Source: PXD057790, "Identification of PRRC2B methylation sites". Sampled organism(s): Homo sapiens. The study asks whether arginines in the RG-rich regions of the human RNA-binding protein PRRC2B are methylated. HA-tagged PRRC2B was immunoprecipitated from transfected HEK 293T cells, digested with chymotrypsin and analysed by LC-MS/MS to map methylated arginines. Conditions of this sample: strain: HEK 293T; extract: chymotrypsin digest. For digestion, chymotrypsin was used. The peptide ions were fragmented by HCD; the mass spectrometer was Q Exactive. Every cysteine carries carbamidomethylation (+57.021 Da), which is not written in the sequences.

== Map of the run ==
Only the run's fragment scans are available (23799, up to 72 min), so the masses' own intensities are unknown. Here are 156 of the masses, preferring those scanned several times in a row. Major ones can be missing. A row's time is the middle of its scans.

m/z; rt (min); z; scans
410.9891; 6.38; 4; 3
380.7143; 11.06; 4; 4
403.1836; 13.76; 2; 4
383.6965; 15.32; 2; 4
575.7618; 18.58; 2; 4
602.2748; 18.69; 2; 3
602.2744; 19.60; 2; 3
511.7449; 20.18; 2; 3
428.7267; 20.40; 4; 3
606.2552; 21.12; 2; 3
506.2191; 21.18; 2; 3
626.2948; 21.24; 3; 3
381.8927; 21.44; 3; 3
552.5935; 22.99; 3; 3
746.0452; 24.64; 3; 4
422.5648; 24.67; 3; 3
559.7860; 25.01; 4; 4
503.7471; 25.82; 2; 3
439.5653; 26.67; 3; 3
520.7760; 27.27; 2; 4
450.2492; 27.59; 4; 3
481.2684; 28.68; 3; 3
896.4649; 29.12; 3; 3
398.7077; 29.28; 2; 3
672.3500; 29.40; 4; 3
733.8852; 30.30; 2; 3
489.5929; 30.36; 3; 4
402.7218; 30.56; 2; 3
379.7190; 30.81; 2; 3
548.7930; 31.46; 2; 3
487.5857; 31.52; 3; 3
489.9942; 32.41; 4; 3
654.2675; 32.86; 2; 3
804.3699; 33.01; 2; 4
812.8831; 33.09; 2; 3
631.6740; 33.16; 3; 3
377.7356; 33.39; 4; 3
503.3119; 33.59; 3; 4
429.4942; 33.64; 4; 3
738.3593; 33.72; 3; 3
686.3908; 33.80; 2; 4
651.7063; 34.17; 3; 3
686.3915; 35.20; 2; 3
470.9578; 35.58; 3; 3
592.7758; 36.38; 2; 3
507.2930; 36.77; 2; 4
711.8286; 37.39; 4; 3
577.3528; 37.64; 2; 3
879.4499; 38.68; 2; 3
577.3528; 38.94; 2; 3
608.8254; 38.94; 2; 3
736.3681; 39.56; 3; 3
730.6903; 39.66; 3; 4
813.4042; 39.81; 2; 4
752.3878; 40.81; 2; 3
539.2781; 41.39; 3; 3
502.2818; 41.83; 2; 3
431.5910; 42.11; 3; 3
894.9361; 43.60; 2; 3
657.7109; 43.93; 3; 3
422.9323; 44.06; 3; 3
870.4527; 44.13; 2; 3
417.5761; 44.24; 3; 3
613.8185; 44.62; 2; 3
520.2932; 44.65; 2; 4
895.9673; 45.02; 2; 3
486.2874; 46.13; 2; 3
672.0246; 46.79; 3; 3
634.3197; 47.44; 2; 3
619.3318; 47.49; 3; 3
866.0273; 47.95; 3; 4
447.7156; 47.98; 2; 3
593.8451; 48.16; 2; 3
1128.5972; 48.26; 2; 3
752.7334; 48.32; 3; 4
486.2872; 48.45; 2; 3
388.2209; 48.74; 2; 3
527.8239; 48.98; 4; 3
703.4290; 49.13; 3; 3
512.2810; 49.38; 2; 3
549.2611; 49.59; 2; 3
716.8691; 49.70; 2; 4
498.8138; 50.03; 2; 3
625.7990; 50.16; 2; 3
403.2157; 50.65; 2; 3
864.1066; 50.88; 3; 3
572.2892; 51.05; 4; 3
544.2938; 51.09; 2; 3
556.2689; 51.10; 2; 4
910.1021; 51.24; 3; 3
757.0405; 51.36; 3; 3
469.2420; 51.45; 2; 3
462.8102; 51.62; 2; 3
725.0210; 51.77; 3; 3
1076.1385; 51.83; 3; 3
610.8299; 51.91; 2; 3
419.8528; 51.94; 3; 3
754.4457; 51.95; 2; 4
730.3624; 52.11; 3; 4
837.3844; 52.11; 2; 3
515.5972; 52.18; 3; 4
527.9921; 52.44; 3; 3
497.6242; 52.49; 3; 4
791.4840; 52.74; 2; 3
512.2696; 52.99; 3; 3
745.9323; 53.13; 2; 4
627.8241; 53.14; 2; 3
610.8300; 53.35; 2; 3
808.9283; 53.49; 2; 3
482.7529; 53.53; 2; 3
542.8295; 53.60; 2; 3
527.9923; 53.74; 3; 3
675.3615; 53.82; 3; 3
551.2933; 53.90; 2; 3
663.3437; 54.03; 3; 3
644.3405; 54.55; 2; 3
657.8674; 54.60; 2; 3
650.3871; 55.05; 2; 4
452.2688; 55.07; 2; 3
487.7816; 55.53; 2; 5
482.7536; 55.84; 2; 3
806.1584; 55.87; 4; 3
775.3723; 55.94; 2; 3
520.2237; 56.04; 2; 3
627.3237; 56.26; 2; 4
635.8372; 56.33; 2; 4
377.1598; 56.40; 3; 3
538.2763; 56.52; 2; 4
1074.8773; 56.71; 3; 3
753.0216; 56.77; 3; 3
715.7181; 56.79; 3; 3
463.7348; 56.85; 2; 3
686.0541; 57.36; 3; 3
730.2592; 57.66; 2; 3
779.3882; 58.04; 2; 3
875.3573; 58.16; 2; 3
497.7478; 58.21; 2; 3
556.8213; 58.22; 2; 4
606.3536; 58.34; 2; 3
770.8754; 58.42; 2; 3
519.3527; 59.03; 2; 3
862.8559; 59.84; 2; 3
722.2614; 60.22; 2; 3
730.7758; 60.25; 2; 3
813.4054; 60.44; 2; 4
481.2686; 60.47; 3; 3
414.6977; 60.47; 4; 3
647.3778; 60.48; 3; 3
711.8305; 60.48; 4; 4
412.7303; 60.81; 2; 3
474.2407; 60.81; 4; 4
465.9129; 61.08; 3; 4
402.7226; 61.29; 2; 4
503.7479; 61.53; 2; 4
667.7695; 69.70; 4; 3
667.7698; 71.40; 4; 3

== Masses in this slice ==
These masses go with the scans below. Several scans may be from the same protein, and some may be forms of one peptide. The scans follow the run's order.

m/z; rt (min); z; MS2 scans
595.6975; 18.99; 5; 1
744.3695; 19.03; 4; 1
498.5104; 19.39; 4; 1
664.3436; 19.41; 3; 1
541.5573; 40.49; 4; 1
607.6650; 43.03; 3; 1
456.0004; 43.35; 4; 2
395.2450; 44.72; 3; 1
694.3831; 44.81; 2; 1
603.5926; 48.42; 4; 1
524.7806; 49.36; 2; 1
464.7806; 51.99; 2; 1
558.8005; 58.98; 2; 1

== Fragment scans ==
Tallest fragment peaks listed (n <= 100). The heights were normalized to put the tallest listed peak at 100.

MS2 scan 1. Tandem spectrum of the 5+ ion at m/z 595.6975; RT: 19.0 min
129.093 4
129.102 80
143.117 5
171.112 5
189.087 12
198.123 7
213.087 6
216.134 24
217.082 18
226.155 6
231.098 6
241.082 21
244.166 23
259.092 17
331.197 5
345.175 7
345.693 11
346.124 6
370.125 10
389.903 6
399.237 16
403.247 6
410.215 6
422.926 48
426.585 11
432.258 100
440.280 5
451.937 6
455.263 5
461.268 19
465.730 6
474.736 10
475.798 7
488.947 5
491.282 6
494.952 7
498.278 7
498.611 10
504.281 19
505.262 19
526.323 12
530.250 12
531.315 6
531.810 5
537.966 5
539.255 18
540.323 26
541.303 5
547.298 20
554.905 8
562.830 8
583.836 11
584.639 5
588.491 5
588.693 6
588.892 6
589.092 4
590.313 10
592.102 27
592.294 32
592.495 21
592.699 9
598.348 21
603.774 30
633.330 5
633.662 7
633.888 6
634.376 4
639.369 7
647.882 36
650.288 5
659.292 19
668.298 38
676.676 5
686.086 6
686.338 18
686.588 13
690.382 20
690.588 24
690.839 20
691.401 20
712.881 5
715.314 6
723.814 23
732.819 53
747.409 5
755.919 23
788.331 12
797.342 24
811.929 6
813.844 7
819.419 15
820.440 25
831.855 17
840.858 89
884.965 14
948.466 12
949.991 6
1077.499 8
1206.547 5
What it could be:
  SKEAPKRKAQAVSEEEEEEEGKSSSPK (confidence 0.99)
Fragment matches: 129.102 [y1-18], 143.117 [internal AV-28], 171.112 [internal AV], 189.087 [internal SE-28], 198.123 [b2-18], 216.134 [b2], 217.082 [internal SE], 226.155 [y2-18], 231.098 [internal EE-28], 241.082 [internal EE-18], 244.166 [y2], 259.092 [internal EE], 331.197 [y3], 345.175 [b3], 345.693 [y7(2+)], 346.124 [internal SEE], 399.237 [b7(2+)], 410.215 [y8(2+)], 432.258 [b12(3+)], 461.268 [b13(3+)], 465.730 [y9-18(2+)], 474.736 [y9(2+)], 504.281 [b14(3+)], 505.262 [y5], 530.250 [y10-18(2+)], 539.255 [y10(2+)], 547.298 [b15(3+)], 562.830 [b10(2+)], 590.313 [b16(3+)], 592.102 [precursor-18(5+)], 592.294 [precursor-17(5+)], 592.495 [precursor-17(5+)+i], 592.699 [precursor-17(5+)+2i], 598.348 [b11(2+)], 603.774 [y11(2+)], 633.330 [b17(3+)], 633.662 [b17(3+)+i], 639.369 [b12-17(2+)], 647.882 [b12(2+)], 659.292 [y12-18(2+)], 668.298 [y12(2+)], 690.382 [y7], 691.401 [b13(2+)], 723.814 [y13-18(2+)], 732.819 [y13(2+)], 747.409 [b14-17(2+)], 755.919 [b14(2+)], 788.331 [y14-18(2+)], 797.342 [y14(2+)], 811.929 [b15-17(2+)], 819.419 [y8], 820.440 [b15(2+)], 831.855 [y15-18(2+)], 840.858 [y15(2+)], 884.965 [b16(2+)], 948.466 [y9], 1077.499 [y10], 1206.547 [y11]

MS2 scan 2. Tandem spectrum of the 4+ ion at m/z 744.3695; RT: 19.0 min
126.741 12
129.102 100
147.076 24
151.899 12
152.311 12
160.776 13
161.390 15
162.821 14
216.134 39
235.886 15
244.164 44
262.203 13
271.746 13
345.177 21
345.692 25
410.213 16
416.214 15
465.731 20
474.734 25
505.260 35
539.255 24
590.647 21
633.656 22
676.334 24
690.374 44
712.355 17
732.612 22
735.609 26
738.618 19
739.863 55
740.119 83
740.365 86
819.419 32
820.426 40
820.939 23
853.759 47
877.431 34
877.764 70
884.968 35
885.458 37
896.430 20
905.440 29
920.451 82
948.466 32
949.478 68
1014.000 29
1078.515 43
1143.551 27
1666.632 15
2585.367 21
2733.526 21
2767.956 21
Same neutral mass as scan 1, at another charge and at about the same time. Recurring here: scan 1's y5, y7, y7(2+), y8, y8(2+), y9, y9(2+) and y10(2+).
What it could be:
  SKEAPKRKAQAVSEEEEEEEGKSSSPK (confidence 0.90)
Fragment matches: 129.102 [y1-18], 216.134 [b2], 244.164 [y2], 345.177 [b3], 345.692 [y7(2+)], 410.213 [y8(2+)], 416.214 [b4], 465.731 [y9-18(2+)], 474.734 [y9(2+)], 505.260 [y5], 539.255 [y10(2+)], 676.334 [b18(3+)], 690.374 [y7], 739.863 [precursor-18(4+)], 740.119 [precursor-17(4+)], 740.365 [precursor-17(4+)+i], 819.419 [y8], 820.426 [b15(2+)], 853.759 [y23(3+)], 877.431 [y24(3+)], 877.764 [y24(3+)+i], 884.968 [b16(2+)], 920.451 [y25(3+)], 948.466 [y9], 949.478 [b17(2+)], 1014.000 [b18(2+)], 1078.515 [b19(2+)]

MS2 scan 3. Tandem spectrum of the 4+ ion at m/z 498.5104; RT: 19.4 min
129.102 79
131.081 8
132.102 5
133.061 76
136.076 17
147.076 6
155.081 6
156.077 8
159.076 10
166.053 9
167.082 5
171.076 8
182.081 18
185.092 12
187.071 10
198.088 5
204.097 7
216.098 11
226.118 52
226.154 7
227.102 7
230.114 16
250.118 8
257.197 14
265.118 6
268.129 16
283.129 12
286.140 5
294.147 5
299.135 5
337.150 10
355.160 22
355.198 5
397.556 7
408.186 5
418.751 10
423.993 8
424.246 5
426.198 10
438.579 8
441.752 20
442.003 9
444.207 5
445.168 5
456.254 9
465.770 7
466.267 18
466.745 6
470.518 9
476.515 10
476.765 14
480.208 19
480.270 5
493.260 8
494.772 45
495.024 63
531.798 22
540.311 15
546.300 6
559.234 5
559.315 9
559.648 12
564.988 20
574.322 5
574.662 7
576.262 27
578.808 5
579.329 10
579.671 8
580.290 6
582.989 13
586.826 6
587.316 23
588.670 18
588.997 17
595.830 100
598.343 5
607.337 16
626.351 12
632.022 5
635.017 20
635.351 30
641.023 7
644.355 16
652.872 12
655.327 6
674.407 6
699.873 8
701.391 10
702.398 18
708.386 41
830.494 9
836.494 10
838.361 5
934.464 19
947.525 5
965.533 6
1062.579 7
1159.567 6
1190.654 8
What it could be:
  KKPKEPQPEQPQPSTSAN (confidence 0.90)
Fragment matches: 129.102 [b2(2+)], 133.061 [y1], 187.071 [y2-17], 204.097 [y2], 257.197 [b2], 268.129 [internal PST-18], 286.140 [internal PST], 337.150 [internal EPQ-18], 355.160 [internal EPQ], 355.198 [internal PKE], 397.556 [b10(3+)], 418.751 [b7(2+)], 444.207 [internal PSTSA], 531.798 [b9(2+)], 559.234 [y6-17], 576.262 [y6], 586.826 [b10-18(2+)], 587.316 [b10-17(2+)], 595.830 [b10(2+)], 635.351 [b11-18(2+)], 644.355 [b11(2+)], 699.873 [b12-17(2+)], 708.386 [b12(2+)], 836.494 [b7], 1190.654 [b10]

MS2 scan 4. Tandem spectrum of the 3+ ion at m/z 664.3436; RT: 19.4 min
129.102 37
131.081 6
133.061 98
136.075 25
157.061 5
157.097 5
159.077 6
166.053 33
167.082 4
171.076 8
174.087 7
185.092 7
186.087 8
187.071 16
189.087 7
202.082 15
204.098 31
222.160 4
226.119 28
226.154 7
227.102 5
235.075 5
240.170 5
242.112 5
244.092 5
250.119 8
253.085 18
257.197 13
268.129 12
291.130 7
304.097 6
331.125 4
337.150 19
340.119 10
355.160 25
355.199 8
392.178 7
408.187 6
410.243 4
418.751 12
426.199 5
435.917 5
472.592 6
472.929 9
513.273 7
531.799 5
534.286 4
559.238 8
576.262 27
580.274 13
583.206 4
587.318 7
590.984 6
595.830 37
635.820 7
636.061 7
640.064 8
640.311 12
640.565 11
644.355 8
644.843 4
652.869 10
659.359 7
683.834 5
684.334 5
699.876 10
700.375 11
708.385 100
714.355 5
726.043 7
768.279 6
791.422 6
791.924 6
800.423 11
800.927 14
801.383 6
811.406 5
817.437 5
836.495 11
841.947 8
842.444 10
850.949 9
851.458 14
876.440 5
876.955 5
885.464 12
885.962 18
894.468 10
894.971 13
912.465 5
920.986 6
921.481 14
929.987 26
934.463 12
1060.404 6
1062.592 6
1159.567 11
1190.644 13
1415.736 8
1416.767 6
Same neutral mass as scan 3, in a different charge state and at about the same time. The peaks in common include that scan's b9(2+), b10, b10(2+), b11(2+), b12(2+), y1, y2 and y6.
What it could be:
  KKPKEPQPEQPQPSTSAN (confidence 0.99)
Fragment matches: 129.102 [b2(2+)], 131.081 [internal SA-28], 133.061 [y1], 157.097 [internal PS-28], 159.077 [internal SA], 167.082 [internal PS-18], 171.076 [internal ST-18], 185.092 [internal PS], 186.087 [y2-18], 187.071 [y2-17], 189.087 [internal ST], 204.098 [y2], 226.119 [internal PQ], 226.154 [internal KP], 227.102 [internal EP], 240.170 [b2-17], 257.197 [b2], 291.130 [y3], 337.150 [internal EPQ-18], 355.160 [internal EPQ], 355.199 [internal PKE], 392.178 [y4], 410.243 [b7-17(2+)], 418.751 [b7(2+)], 531.799 [b9(2+)], 559.238 [y6-17], 576.262 [y6], 580.274 [internal PQPEQ], 587.318 [b10-17(2+)], 595.830 [b10(2+)], 644.355 [b11(2+)], 699.876 [b12-17(2+)], 700.375 [b12-17(2+)+i], 708.385 [b12(2+)], 791.422 [b14-18(2+)], 791.924 [b14-18(2+)+i], 800.423 [b14(2+)], 800.927 [b14(2+)+i], 836.495 [b7], 841.947 [b15-18(2+)], 842.444 [b15-17(2+)], 850.949 [b15(2+)], 851.458 [b15(2+)+i], 885.464 [b16-18(2+)], 885.962 [b16-17(2+)], 894.468 [b16(2+)], 894.971 [b16(2+)+i], 920.986 [b17-18(2+)], 921.481 [b17-17(2+)], 929.987 [b17(2+)], 1062.592 [b9], 1190.644 [b10]

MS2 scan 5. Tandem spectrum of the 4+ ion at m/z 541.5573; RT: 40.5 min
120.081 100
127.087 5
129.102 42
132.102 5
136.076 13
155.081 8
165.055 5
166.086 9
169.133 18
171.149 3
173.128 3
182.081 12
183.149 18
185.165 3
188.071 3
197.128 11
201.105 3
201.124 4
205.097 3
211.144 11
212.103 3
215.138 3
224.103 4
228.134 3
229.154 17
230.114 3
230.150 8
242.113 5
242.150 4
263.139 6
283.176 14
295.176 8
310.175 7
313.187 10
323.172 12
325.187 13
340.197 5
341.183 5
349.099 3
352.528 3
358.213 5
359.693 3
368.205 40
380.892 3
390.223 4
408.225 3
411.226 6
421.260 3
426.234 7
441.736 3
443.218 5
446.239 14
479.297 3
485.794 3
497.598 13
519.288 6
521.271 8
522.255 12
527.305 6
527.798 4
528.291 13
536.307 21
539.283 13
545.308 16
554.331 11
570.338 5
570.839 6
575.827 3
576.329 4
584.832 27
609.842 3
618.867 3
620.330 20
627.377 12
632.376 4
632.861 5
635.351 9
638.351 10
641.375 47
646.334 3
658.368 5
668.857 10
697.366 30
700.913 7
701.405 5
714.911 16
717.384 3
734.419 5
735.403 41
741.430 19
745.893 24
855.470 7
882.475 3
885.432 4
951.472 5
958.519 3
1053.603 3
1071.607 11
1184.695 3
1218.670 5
What it could be:
  KTLKKDEDIPLFPVQTKY (confidence 0.99)
Fragment matches: 120.081 [F immonium], 136.076 [Y immonium], 169.133 [internal PV-28], 182.081 [y1], 183.149 [internal IP-28], 197.128 [internal PV], 211.144 [internal IP], 212.103 [internal QT-18], 215.138 [internal TL], 228.134 [internal VQ], 230.114 [internal QT], 230.150 [b2], 310.175 [y2], 325.187 [internal PVQ], 358.213 [internal PLF], 359.693 [y6-17(2+)], 368.205 [y6(2+)], 390.223 [b10(3+)], 411.226 [y3], 426.234 [internal PVQT], 441.736 [y7(2+)], 521.271 [y4-18], 522.255 [y4-17], 527.305 [b9-18(2+)], 527.798 [b9-17(2+)], 536.307 [b9(2+)], 539.283 [y4], 554.331 [internal PLFPV], 575.827 [b10-18(2+)], 576.329 [b10-18(2+)+i], 584.832 [b10(2+)], 632.376 [b11-18(2+)], 632.861 [b11-17(2+)], 638.351 [y5], 641.375 [b11(2+)], 714.911 [b12(2+)], 735.403 [y6], 882.475 [y7], 958.519 [b8], 1053.603 [b9-18], 1071.607 [b9]

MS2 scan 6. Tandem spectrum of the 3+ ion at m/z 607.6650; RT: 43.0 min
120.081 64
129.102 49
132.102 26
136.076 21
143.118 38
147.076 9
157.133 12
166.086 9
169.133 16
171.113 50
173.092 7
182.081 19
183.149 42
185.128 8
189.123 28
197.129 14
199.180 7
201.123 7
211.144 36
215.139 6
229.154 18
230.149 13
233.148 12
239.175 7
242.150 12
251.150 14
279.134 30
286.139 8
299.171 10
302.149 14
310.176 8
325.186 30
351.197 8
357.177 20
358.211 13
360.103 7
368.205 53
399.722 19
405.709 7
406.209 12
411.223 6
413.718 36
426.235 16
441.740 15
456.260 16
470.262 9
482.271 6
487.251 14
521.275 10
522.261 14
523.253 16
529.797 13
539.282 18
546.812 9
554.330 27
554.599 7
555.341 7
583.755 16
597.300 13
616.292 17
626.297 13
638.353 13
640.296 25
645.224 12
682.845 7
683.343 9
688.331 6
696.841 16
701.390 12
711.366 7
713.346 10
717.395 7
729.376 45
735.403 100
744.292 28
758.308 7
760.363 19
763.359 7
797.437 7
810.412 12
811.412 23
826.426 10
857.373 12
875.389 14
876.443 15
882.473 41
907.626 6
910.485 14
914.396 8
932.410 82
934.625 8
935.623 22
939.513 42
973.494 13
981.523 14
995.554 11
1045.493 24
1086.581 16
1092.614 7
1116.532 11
Against scan 5, the neutral mass is about 342.23 Da lighter. Shared peaks include scan 5's y2, y3, y4, y5, y6, y6(2+), y7 and y7(2+). Shifted by that mass, divided by the ion's charge: scan 5's b8 to 616.292 (b5 here), b9 to 729.376 (b6 here), b10(2+) to 413.718 (b7(2+) here), b11(2+) to 470.262 (b8(2+) here).
What it could be:
  KKDEDIPLFPVQTKY (confidence 0.99)
Fragment matches: 120.081 [F immonium], 129.102 [b2(2+)], 136.076 [Y immonium], 147.076 [y2-17(2+)], 182.081 [y1], 310.176 [y2], 325.186 [internal PVQ], 358.211 [internal PLF], 360.103 [internal DED], 368.205 [y6(2+)], 411.223 [y3], 413.718 [b7(2+)], 426.235 [internal PVQT], 441.740 [y7(2+)], 470.262 [b8(2+)], 521.275 [y4-18], 522.261 [y4-17], 539.282 [y4], 546.812 [y9(2+)], 554.330 [internal PLFPV], 616.292 [b5], 638.353 [y5], 711.366 [b6-18], 717.395 [y6-18], 729.376 [b6], 735.403 [y6], 826.426 [b7], 882.473 [y7], 939.513 [b8], 995.554 [y8], 1086.581 [b9], 1092.614 [y9]

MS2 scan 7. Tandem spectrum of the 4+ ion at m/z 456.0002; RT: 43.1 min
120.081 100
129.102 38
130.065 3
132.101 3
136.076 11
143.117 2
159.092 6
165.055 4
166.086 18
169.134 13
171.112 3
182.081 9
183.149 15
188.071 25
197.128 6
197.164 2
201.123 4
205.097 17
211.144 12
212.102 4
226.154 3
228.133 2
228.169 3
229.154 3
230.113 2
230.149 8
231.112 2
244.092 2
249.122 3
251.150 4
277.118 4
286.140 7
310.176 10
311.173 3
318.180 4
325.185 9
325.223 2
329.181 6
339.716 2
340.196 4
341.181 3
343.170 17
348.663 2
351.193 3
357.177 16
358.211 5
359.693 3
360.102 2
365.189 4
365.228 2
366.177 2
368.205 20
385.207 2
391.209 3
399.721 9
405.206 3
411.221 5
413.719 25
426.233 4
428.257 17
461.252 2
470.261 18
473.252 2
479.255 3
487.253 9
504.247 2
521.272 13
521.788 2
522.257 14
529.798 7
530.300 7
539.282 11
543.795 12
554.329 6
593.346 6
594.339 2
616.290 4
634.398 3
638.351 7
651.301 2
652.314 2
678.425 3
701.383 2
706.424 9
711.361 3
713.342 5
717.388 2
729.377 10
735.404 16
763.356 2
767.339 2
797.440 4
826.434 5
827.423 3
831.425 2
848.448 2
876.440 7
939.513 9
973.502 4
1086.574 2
Same neutral mass as scan 6, in a different charge state and at about the same time. Shared peaks include that scan's b9, y1, y2, y3, y4, y5, y6 and y6(2+).
What it could be:
  KKDEDIPLFPVQTKY (confidence 0.99)
Fragment matches: 120.081 [F immonium], 129.102 [b2(2+)], 136.076 [Y immonium], 169.134 [internal PV-28], 182.081 [y1], 183.149 [internal IP-28], 197.128 [internal PV], 211.144 [internal IP], 212.102 [internal QT-18], 228.133 [internal VQ], 230.113 [internal QT], 230.149 [internal TK], 310.176 [y2], 311.173 [internal VQT-18], 325.185 [internal PVQ], 329.181 [internal VQT], 358.211 [internal PLF], 359.693 [y6-17(2+)], 360.102 [internal DED], 365.189 [b6(2+)], 368.205 [y6(2+)], 405.206 [b7-17(2+)], 411.221 [y3], 413.719 [b7(2+)], 426.233 [internal PVQT], 461.252 [b8-18(2+)], 470.261 [b8(2+)], 521.272 [y4-18], 522.257 [y4-17], 539.282 [y4], 543.795 [b9(2+)], 554.329 [internal PVQTK], 594.339 [y10-18(2+)], 616.290 [b5], 638.351 [y5], 701.383 [a6], 711.361 [b6-18], 717.388 [y6-18], 729.377 [b6], 735.404 [y6], 826.434 [b7], 939.513 [b8], 1086.574 [b9]

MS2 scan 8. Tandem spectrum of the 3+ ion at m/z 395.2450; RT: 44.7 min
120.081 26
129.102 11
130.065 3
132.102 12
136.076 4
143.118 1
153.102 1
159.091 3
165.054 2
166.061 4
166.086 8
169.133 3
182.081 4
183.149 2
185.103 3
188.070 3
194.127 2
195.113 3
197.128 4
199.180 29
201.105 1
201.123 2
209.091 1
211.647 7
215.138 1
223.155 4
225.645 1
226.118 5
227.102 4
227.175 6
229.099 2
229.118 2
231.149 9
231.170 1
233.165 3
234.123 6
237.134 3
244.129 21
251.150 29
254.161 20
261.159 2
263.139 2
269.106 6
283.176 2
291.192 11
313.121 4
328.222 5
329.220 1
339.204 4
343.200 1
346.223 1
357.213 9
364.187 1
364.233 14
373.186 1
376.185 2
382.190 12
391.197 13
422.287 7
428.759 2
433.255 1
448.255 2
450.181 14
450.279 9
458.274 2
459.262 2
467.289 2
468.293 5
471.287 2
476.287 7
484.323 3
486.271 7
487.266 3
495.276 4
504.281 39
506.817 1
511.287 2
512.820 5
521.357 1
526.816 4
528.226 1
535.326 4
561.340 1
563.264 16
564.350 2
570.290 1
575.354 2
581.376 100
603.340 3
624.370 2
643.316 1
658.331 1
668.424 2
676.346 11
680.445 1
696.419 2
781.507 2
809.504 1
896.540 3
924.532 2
What it could be:
  KDLFVPRPVL (confidence 0.99)
Fragment matches: 120.081 [F immonium], 132.102 [y1], 169.133 [internal VP-28], 197.128 [internal VP], 201.123 [internal DL-28], 226.118 [b2-18], 227.102 [b2-17], 229.118 [internal DL], 231.170 [y2], 233.165 [internal LF-28], 244.129 [b2], 254.161 [internal PR], 261.159 [internal LF], 291.192 [y5(2+)], 328.222 [y3], 329.220 [a3], 339.204 [b3-18], 357.213 [b3], 376.185 [internal DLF], 428.759 [b7(2+)], 450.279 [internal VPRP], 476.287 [a4], 484.323 [y4], 486.271 [b4-18], 504.281 [b4], 526.816 [b9(2+)], 564.350 [y5-17], 581.376 [y5], 680.445 [y6]

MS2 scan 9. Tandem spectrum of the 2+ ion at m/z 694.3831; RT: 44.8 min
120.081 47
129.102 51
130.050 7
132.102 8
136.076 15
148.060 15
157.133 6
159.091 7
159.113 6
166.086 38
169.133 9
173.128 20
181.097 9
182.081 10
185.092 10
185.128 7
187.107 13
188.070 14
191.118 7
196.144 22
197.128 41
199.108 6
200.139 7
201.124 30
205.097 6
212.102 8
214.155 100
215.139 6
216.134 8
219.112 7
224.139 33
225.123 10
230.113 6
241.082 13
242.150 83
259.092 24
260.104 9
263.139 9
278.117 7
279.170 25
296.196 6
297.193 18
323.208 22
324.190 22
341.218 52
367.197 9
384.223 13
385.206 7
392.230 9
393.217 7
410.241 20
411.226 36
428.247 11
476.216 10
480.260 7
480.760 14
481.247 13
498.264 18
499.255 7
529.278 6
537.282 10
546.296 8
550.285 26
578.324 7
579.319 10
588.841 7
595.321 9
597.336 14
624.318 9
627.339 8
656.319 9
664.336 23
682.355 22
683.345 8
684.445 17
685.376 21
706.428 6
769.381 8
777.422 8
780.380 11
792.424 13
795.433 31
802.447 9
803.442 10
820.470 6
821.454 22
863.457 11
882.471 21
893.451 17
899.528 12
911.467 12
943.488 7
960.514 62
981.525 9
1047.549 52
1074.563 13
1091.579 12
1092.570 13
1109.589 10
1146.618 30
What it could be:
  QLVSPAKNPSSLF (confidence 0.99)
Fragment matches: 120.081 [F immonium], 159.113 [internal VS-28], 166.086 [y1], 173.128 [internal SL-28], 185.092 [internal SP], 187.107 [internal VS], 200.139 [internal AK], 201.124 [internal SL], 212.102 [internal NP], 214.155 [a2], 224.139 [b2-18], 225.123 [b2-17], 242.150 [b2], 279.170 [y2], 297.193 [internal PAK], 323.208 [b3-18], 324.190 [b3-17], 341.218 [b3], 384.223 [internal SPAK], 385.206 [internal PSSL], 410.241 [b4-18], 411.226 [b4-17], 428.247 [b4], 480.760 [y9(2+)], 546.296 [b11-18(2+)], 550.285 [y5], 578.324 [b6-18], 579.319 [b6-17], 595.321 [internal PAKNPS], 664.336 [y6], 685.376 [precursor-18(2+)], 706.428 [b7-18], 792.424 [y7], 820.470 [b8-18], 821.454 [b8-17], 863.457 [y8], 943.488 [y9-17], 960.514 [y9], 1047.549 [y10], 1091.579 [b11-18], 1092.570 [b11-17], 1109.589 [b11], 1146.618 [y11]

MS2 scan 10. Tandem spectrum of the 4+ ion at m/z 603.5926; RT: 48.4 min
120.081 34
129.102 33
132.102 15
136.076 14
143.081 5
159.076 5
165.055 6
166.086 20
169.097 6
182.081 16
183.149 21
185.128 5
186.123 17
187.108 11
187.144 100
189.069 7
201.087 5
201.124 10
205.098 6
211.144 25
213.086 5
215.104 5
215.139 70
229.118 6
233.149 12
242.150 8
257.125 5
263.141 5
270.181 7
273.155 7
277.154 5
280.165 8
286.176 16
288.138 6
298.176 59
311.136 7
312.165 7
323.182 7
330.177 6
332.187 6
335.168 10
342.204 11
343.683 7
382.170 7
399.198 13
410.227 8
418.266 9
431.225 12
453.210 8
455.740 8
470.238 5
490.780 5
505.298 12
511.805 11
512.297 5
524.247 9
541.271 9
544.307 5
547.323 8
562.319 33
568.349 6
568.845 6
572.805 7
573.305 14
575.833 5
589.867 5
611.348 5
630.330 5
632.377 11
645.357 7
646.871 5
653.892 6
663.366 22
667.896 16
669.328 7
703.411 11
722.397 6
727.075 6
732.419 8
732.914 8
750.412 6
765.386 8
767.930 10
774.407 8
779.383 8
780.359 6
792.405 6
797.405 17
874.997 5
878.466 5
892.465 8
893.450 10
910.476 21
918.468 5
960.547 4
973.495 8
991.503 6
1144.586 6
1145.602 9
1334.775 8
What it could be:
  TLAPAIRDKLDILGAAETGSGKTL (confidence 0.90)
Fragment matches: 132.102 [y1], 187.144 [a2], 201.124 [y4-17(2+)], 215.139 [b2], 233.149 [y2], 242.150 [internal LGA], 273.155 [internal SGK], 286.176 [b3], 323.182 [y7-18(2+)], 330.177 [internal GSGK], 332.187 [y7(2+)], 342.204 [internal LDI], 418.266 [y4], 505.298 [y5], 544.307 [y6-18], 562.319 [y6], 645.357 [y7-18], 663.366 [y7], 727.075 [b22(3+)], 792.405 [y8], 874.997 [b17(2+)], 973.495 [y11-18], 991.503 [y11]

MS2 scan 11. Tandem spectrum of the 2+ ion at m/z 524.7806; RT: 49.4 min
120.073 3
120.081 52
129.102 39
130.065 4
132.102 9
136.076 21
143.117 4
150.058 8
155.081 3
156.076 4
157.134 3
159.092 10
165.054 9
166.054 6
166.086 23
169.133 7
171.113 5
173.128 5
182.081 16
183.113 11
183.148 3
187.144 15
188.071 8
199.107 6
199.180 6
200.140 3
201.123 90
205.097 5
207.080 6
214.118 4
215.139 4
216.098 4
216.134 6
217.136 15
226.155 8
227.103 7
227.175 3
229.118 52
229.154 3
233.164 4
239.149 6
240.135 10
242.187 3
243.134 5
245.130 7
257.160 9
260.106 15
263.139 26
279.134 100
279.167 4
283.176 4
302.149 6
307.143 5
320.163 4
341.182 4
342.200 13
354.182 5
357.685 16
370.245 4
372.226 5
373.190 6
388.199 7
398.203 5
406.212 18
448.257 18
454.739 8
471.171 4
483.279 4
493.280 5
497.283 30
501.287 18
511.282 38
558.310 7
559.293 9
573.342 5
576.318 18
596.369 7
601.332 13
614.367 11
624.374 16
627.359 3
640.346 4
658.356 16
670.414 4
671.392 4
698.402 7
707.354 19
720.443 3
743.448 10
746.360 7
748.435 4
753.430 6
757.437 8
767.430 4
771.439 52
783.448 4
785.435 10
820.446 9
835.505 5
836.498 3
What it could be:
  DLLMQKIGM (confidence 0.99)
Fragment matches: 150.058 [y1], 201.123 [a2], 207.080 [y2], 229.118 [b2], 320.163 [y3], 342.200 [b3], 354.182 [y6(2+)], 370.245 [internal QKI], 373.190 [internal LMQ], 388.199 [internal MQK], 448.257 [y4], 501.287 [internal LMQK], 559.293 [y5-17], 576.318 [y5], 707.354 [y6], 820.446 [y7]

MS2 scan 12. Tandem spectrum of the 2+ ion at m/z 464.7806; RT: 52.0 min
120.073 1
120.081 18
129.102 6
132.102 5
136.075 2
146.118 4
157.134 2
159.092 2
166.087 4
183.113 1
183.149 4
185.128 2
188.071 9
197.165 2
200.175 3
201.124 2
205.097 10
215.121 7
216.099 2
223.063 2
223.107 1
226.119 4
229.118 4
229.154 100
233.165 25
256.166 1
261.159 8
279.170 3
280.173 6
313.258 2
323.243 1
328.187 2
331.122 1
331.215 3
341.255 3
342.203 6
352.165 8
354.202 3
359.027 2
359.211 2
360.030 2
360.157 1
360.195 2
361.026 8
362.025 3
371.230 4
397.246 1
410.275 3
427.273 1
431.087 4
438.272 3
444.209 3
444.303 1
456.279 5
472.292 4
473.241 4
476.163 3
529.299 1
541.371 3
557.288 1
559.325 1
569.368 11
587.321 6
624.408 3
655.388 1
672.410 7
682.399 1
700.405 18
What it could be:
  KVLDIMPL (confidence 0.90)
Fragment matches: 132.102 [y1], 200.175 [a2], 201.124 [internal LD-28], 229.118 [internal LD], 229.154 [y2], 313.258 [a3], 323.243 [b3-18], 328.187 [internal VLD], 341.255 [b3], 342.203 [internal LDI], 360.157 [internal DIM], 360.195 [y3], 438.272 [b4-18], 456.279 [b4], 473.241 [internal LDIM], 541.371 [a5], 569.368 [b5], 672.410 [a6], 682.399 [b6-18], 700.405 [b6]

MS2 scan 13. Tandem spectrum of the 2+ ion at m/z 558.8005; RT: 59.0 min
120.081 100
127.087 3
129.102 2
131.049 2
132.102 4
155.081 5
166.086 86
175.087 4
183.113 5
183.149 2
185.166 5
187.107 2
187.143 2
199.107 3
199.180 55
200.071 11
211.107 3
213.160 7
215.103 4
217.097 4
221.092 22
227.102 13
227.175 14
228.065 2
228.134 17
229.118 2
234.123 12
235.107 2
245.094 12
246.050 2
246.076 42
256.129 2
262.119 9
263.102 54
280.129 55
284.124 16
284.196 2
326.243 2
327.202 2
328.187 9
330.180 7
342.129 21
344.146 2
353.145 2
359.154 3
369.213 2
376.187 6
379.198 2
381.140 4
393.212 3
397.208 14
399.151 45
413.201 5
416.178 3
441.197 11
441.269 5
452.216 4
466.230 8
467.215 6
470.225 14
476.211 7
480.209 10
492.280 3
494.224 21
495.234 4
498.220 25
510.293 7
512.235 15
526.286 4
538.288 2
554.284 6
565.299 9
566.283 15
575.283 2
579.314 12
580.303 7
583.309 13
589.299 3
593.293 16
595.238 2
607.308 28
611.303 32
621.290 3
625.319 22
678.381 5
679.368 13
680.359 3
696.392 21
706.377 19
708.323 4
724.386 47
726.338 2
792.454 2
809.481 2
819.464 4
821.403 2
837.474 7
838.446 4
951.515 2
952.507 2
What it could be:
  LIGPEDVINF (confidence 0.99)
Fragment matches: 120.081 [F immonium], 127.087 [internal GP-28], 155.081 [internal GP], 166.086 [y1], 185.166 [internal VI-28], 187.107 [internal DV-28], 199.107 [internal PE-28], 199.180 [a2], 213.160 [internal VI], 215.103 [internal DV], 227.102 [internal PE], 227.175 [b2], 228.134 [internal IN], 262.119 [y2-18], 263.102 [y2-17], 280.129 [y2], 284.124 [internal GPE], 284.196 [b3], 327.202 [internal VIN], 328.187 [internal DVI], 342.129 [internal PED], 344.146 [internal EDV], 376.187 [y3-17], 393.212 [y3], 397.208 [internal IGPE], 399.151 [internal GPED], 441.197 [internal PEDV], 492.280 [y4], 510.293 [b5], 554.284 [internal PEDVI], 589.299 [y5-18], 607.308 [y5], 625.319 [b6], 696.392 [a7], 706.377 [b7-18], 724.386 [b7], 809.481 [a8], 819.464 [b8-18], 837.474 [b8], 951.515 [b9]

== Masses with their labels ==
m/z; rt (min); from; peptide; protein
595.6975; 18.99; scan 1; SKEAPKRKAQAVSEEEEEEEGKSSSPK; DDX24
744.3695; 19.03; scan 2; SKEAPKRKAQAVSEEEEEEEGKSSSPK; DDX24
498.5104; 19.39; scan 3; KKPKEPQPEQPQPSTSAN; DDX24
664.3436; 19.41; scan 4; KKPKEPQPEQPQPSTSAN; DDX24
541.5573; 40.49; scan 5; KTLKKDEDIPLFPVQTKY; DDX24
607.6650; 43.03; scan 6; KKDEDIPLFPVQTKY; DDX24
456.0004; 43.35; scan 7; KKDEDIPLFPVQTKY; DDX24
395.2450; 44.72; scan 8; KDLFVPRPVL; DDX24
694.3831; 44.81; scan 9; QLVSPAKNPSSLF; DDX24
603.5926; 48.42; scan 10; TLAPAIRDKLDILGAAETGSGKTL; DDX24
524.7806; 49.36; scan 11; DLLMQKIGM; DDX24
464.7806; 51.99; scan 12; KVLDIMPL; DDX24
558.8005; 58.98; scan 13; LIGPEDVINF; DDX24

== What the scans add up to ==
- Scans 1, 2, 3, 4, 5, 6, 7, 8, 9, 10, 11, 12 and 13: 10 peptides of ATP-dependent RNA helicase DDX24 (DDX24, Q9GZR7). These scans cover residues 57-96, 195-204, 222-245, 536-544, 608-615, 690-699, 704-721 and 842-859 of its 859 residues.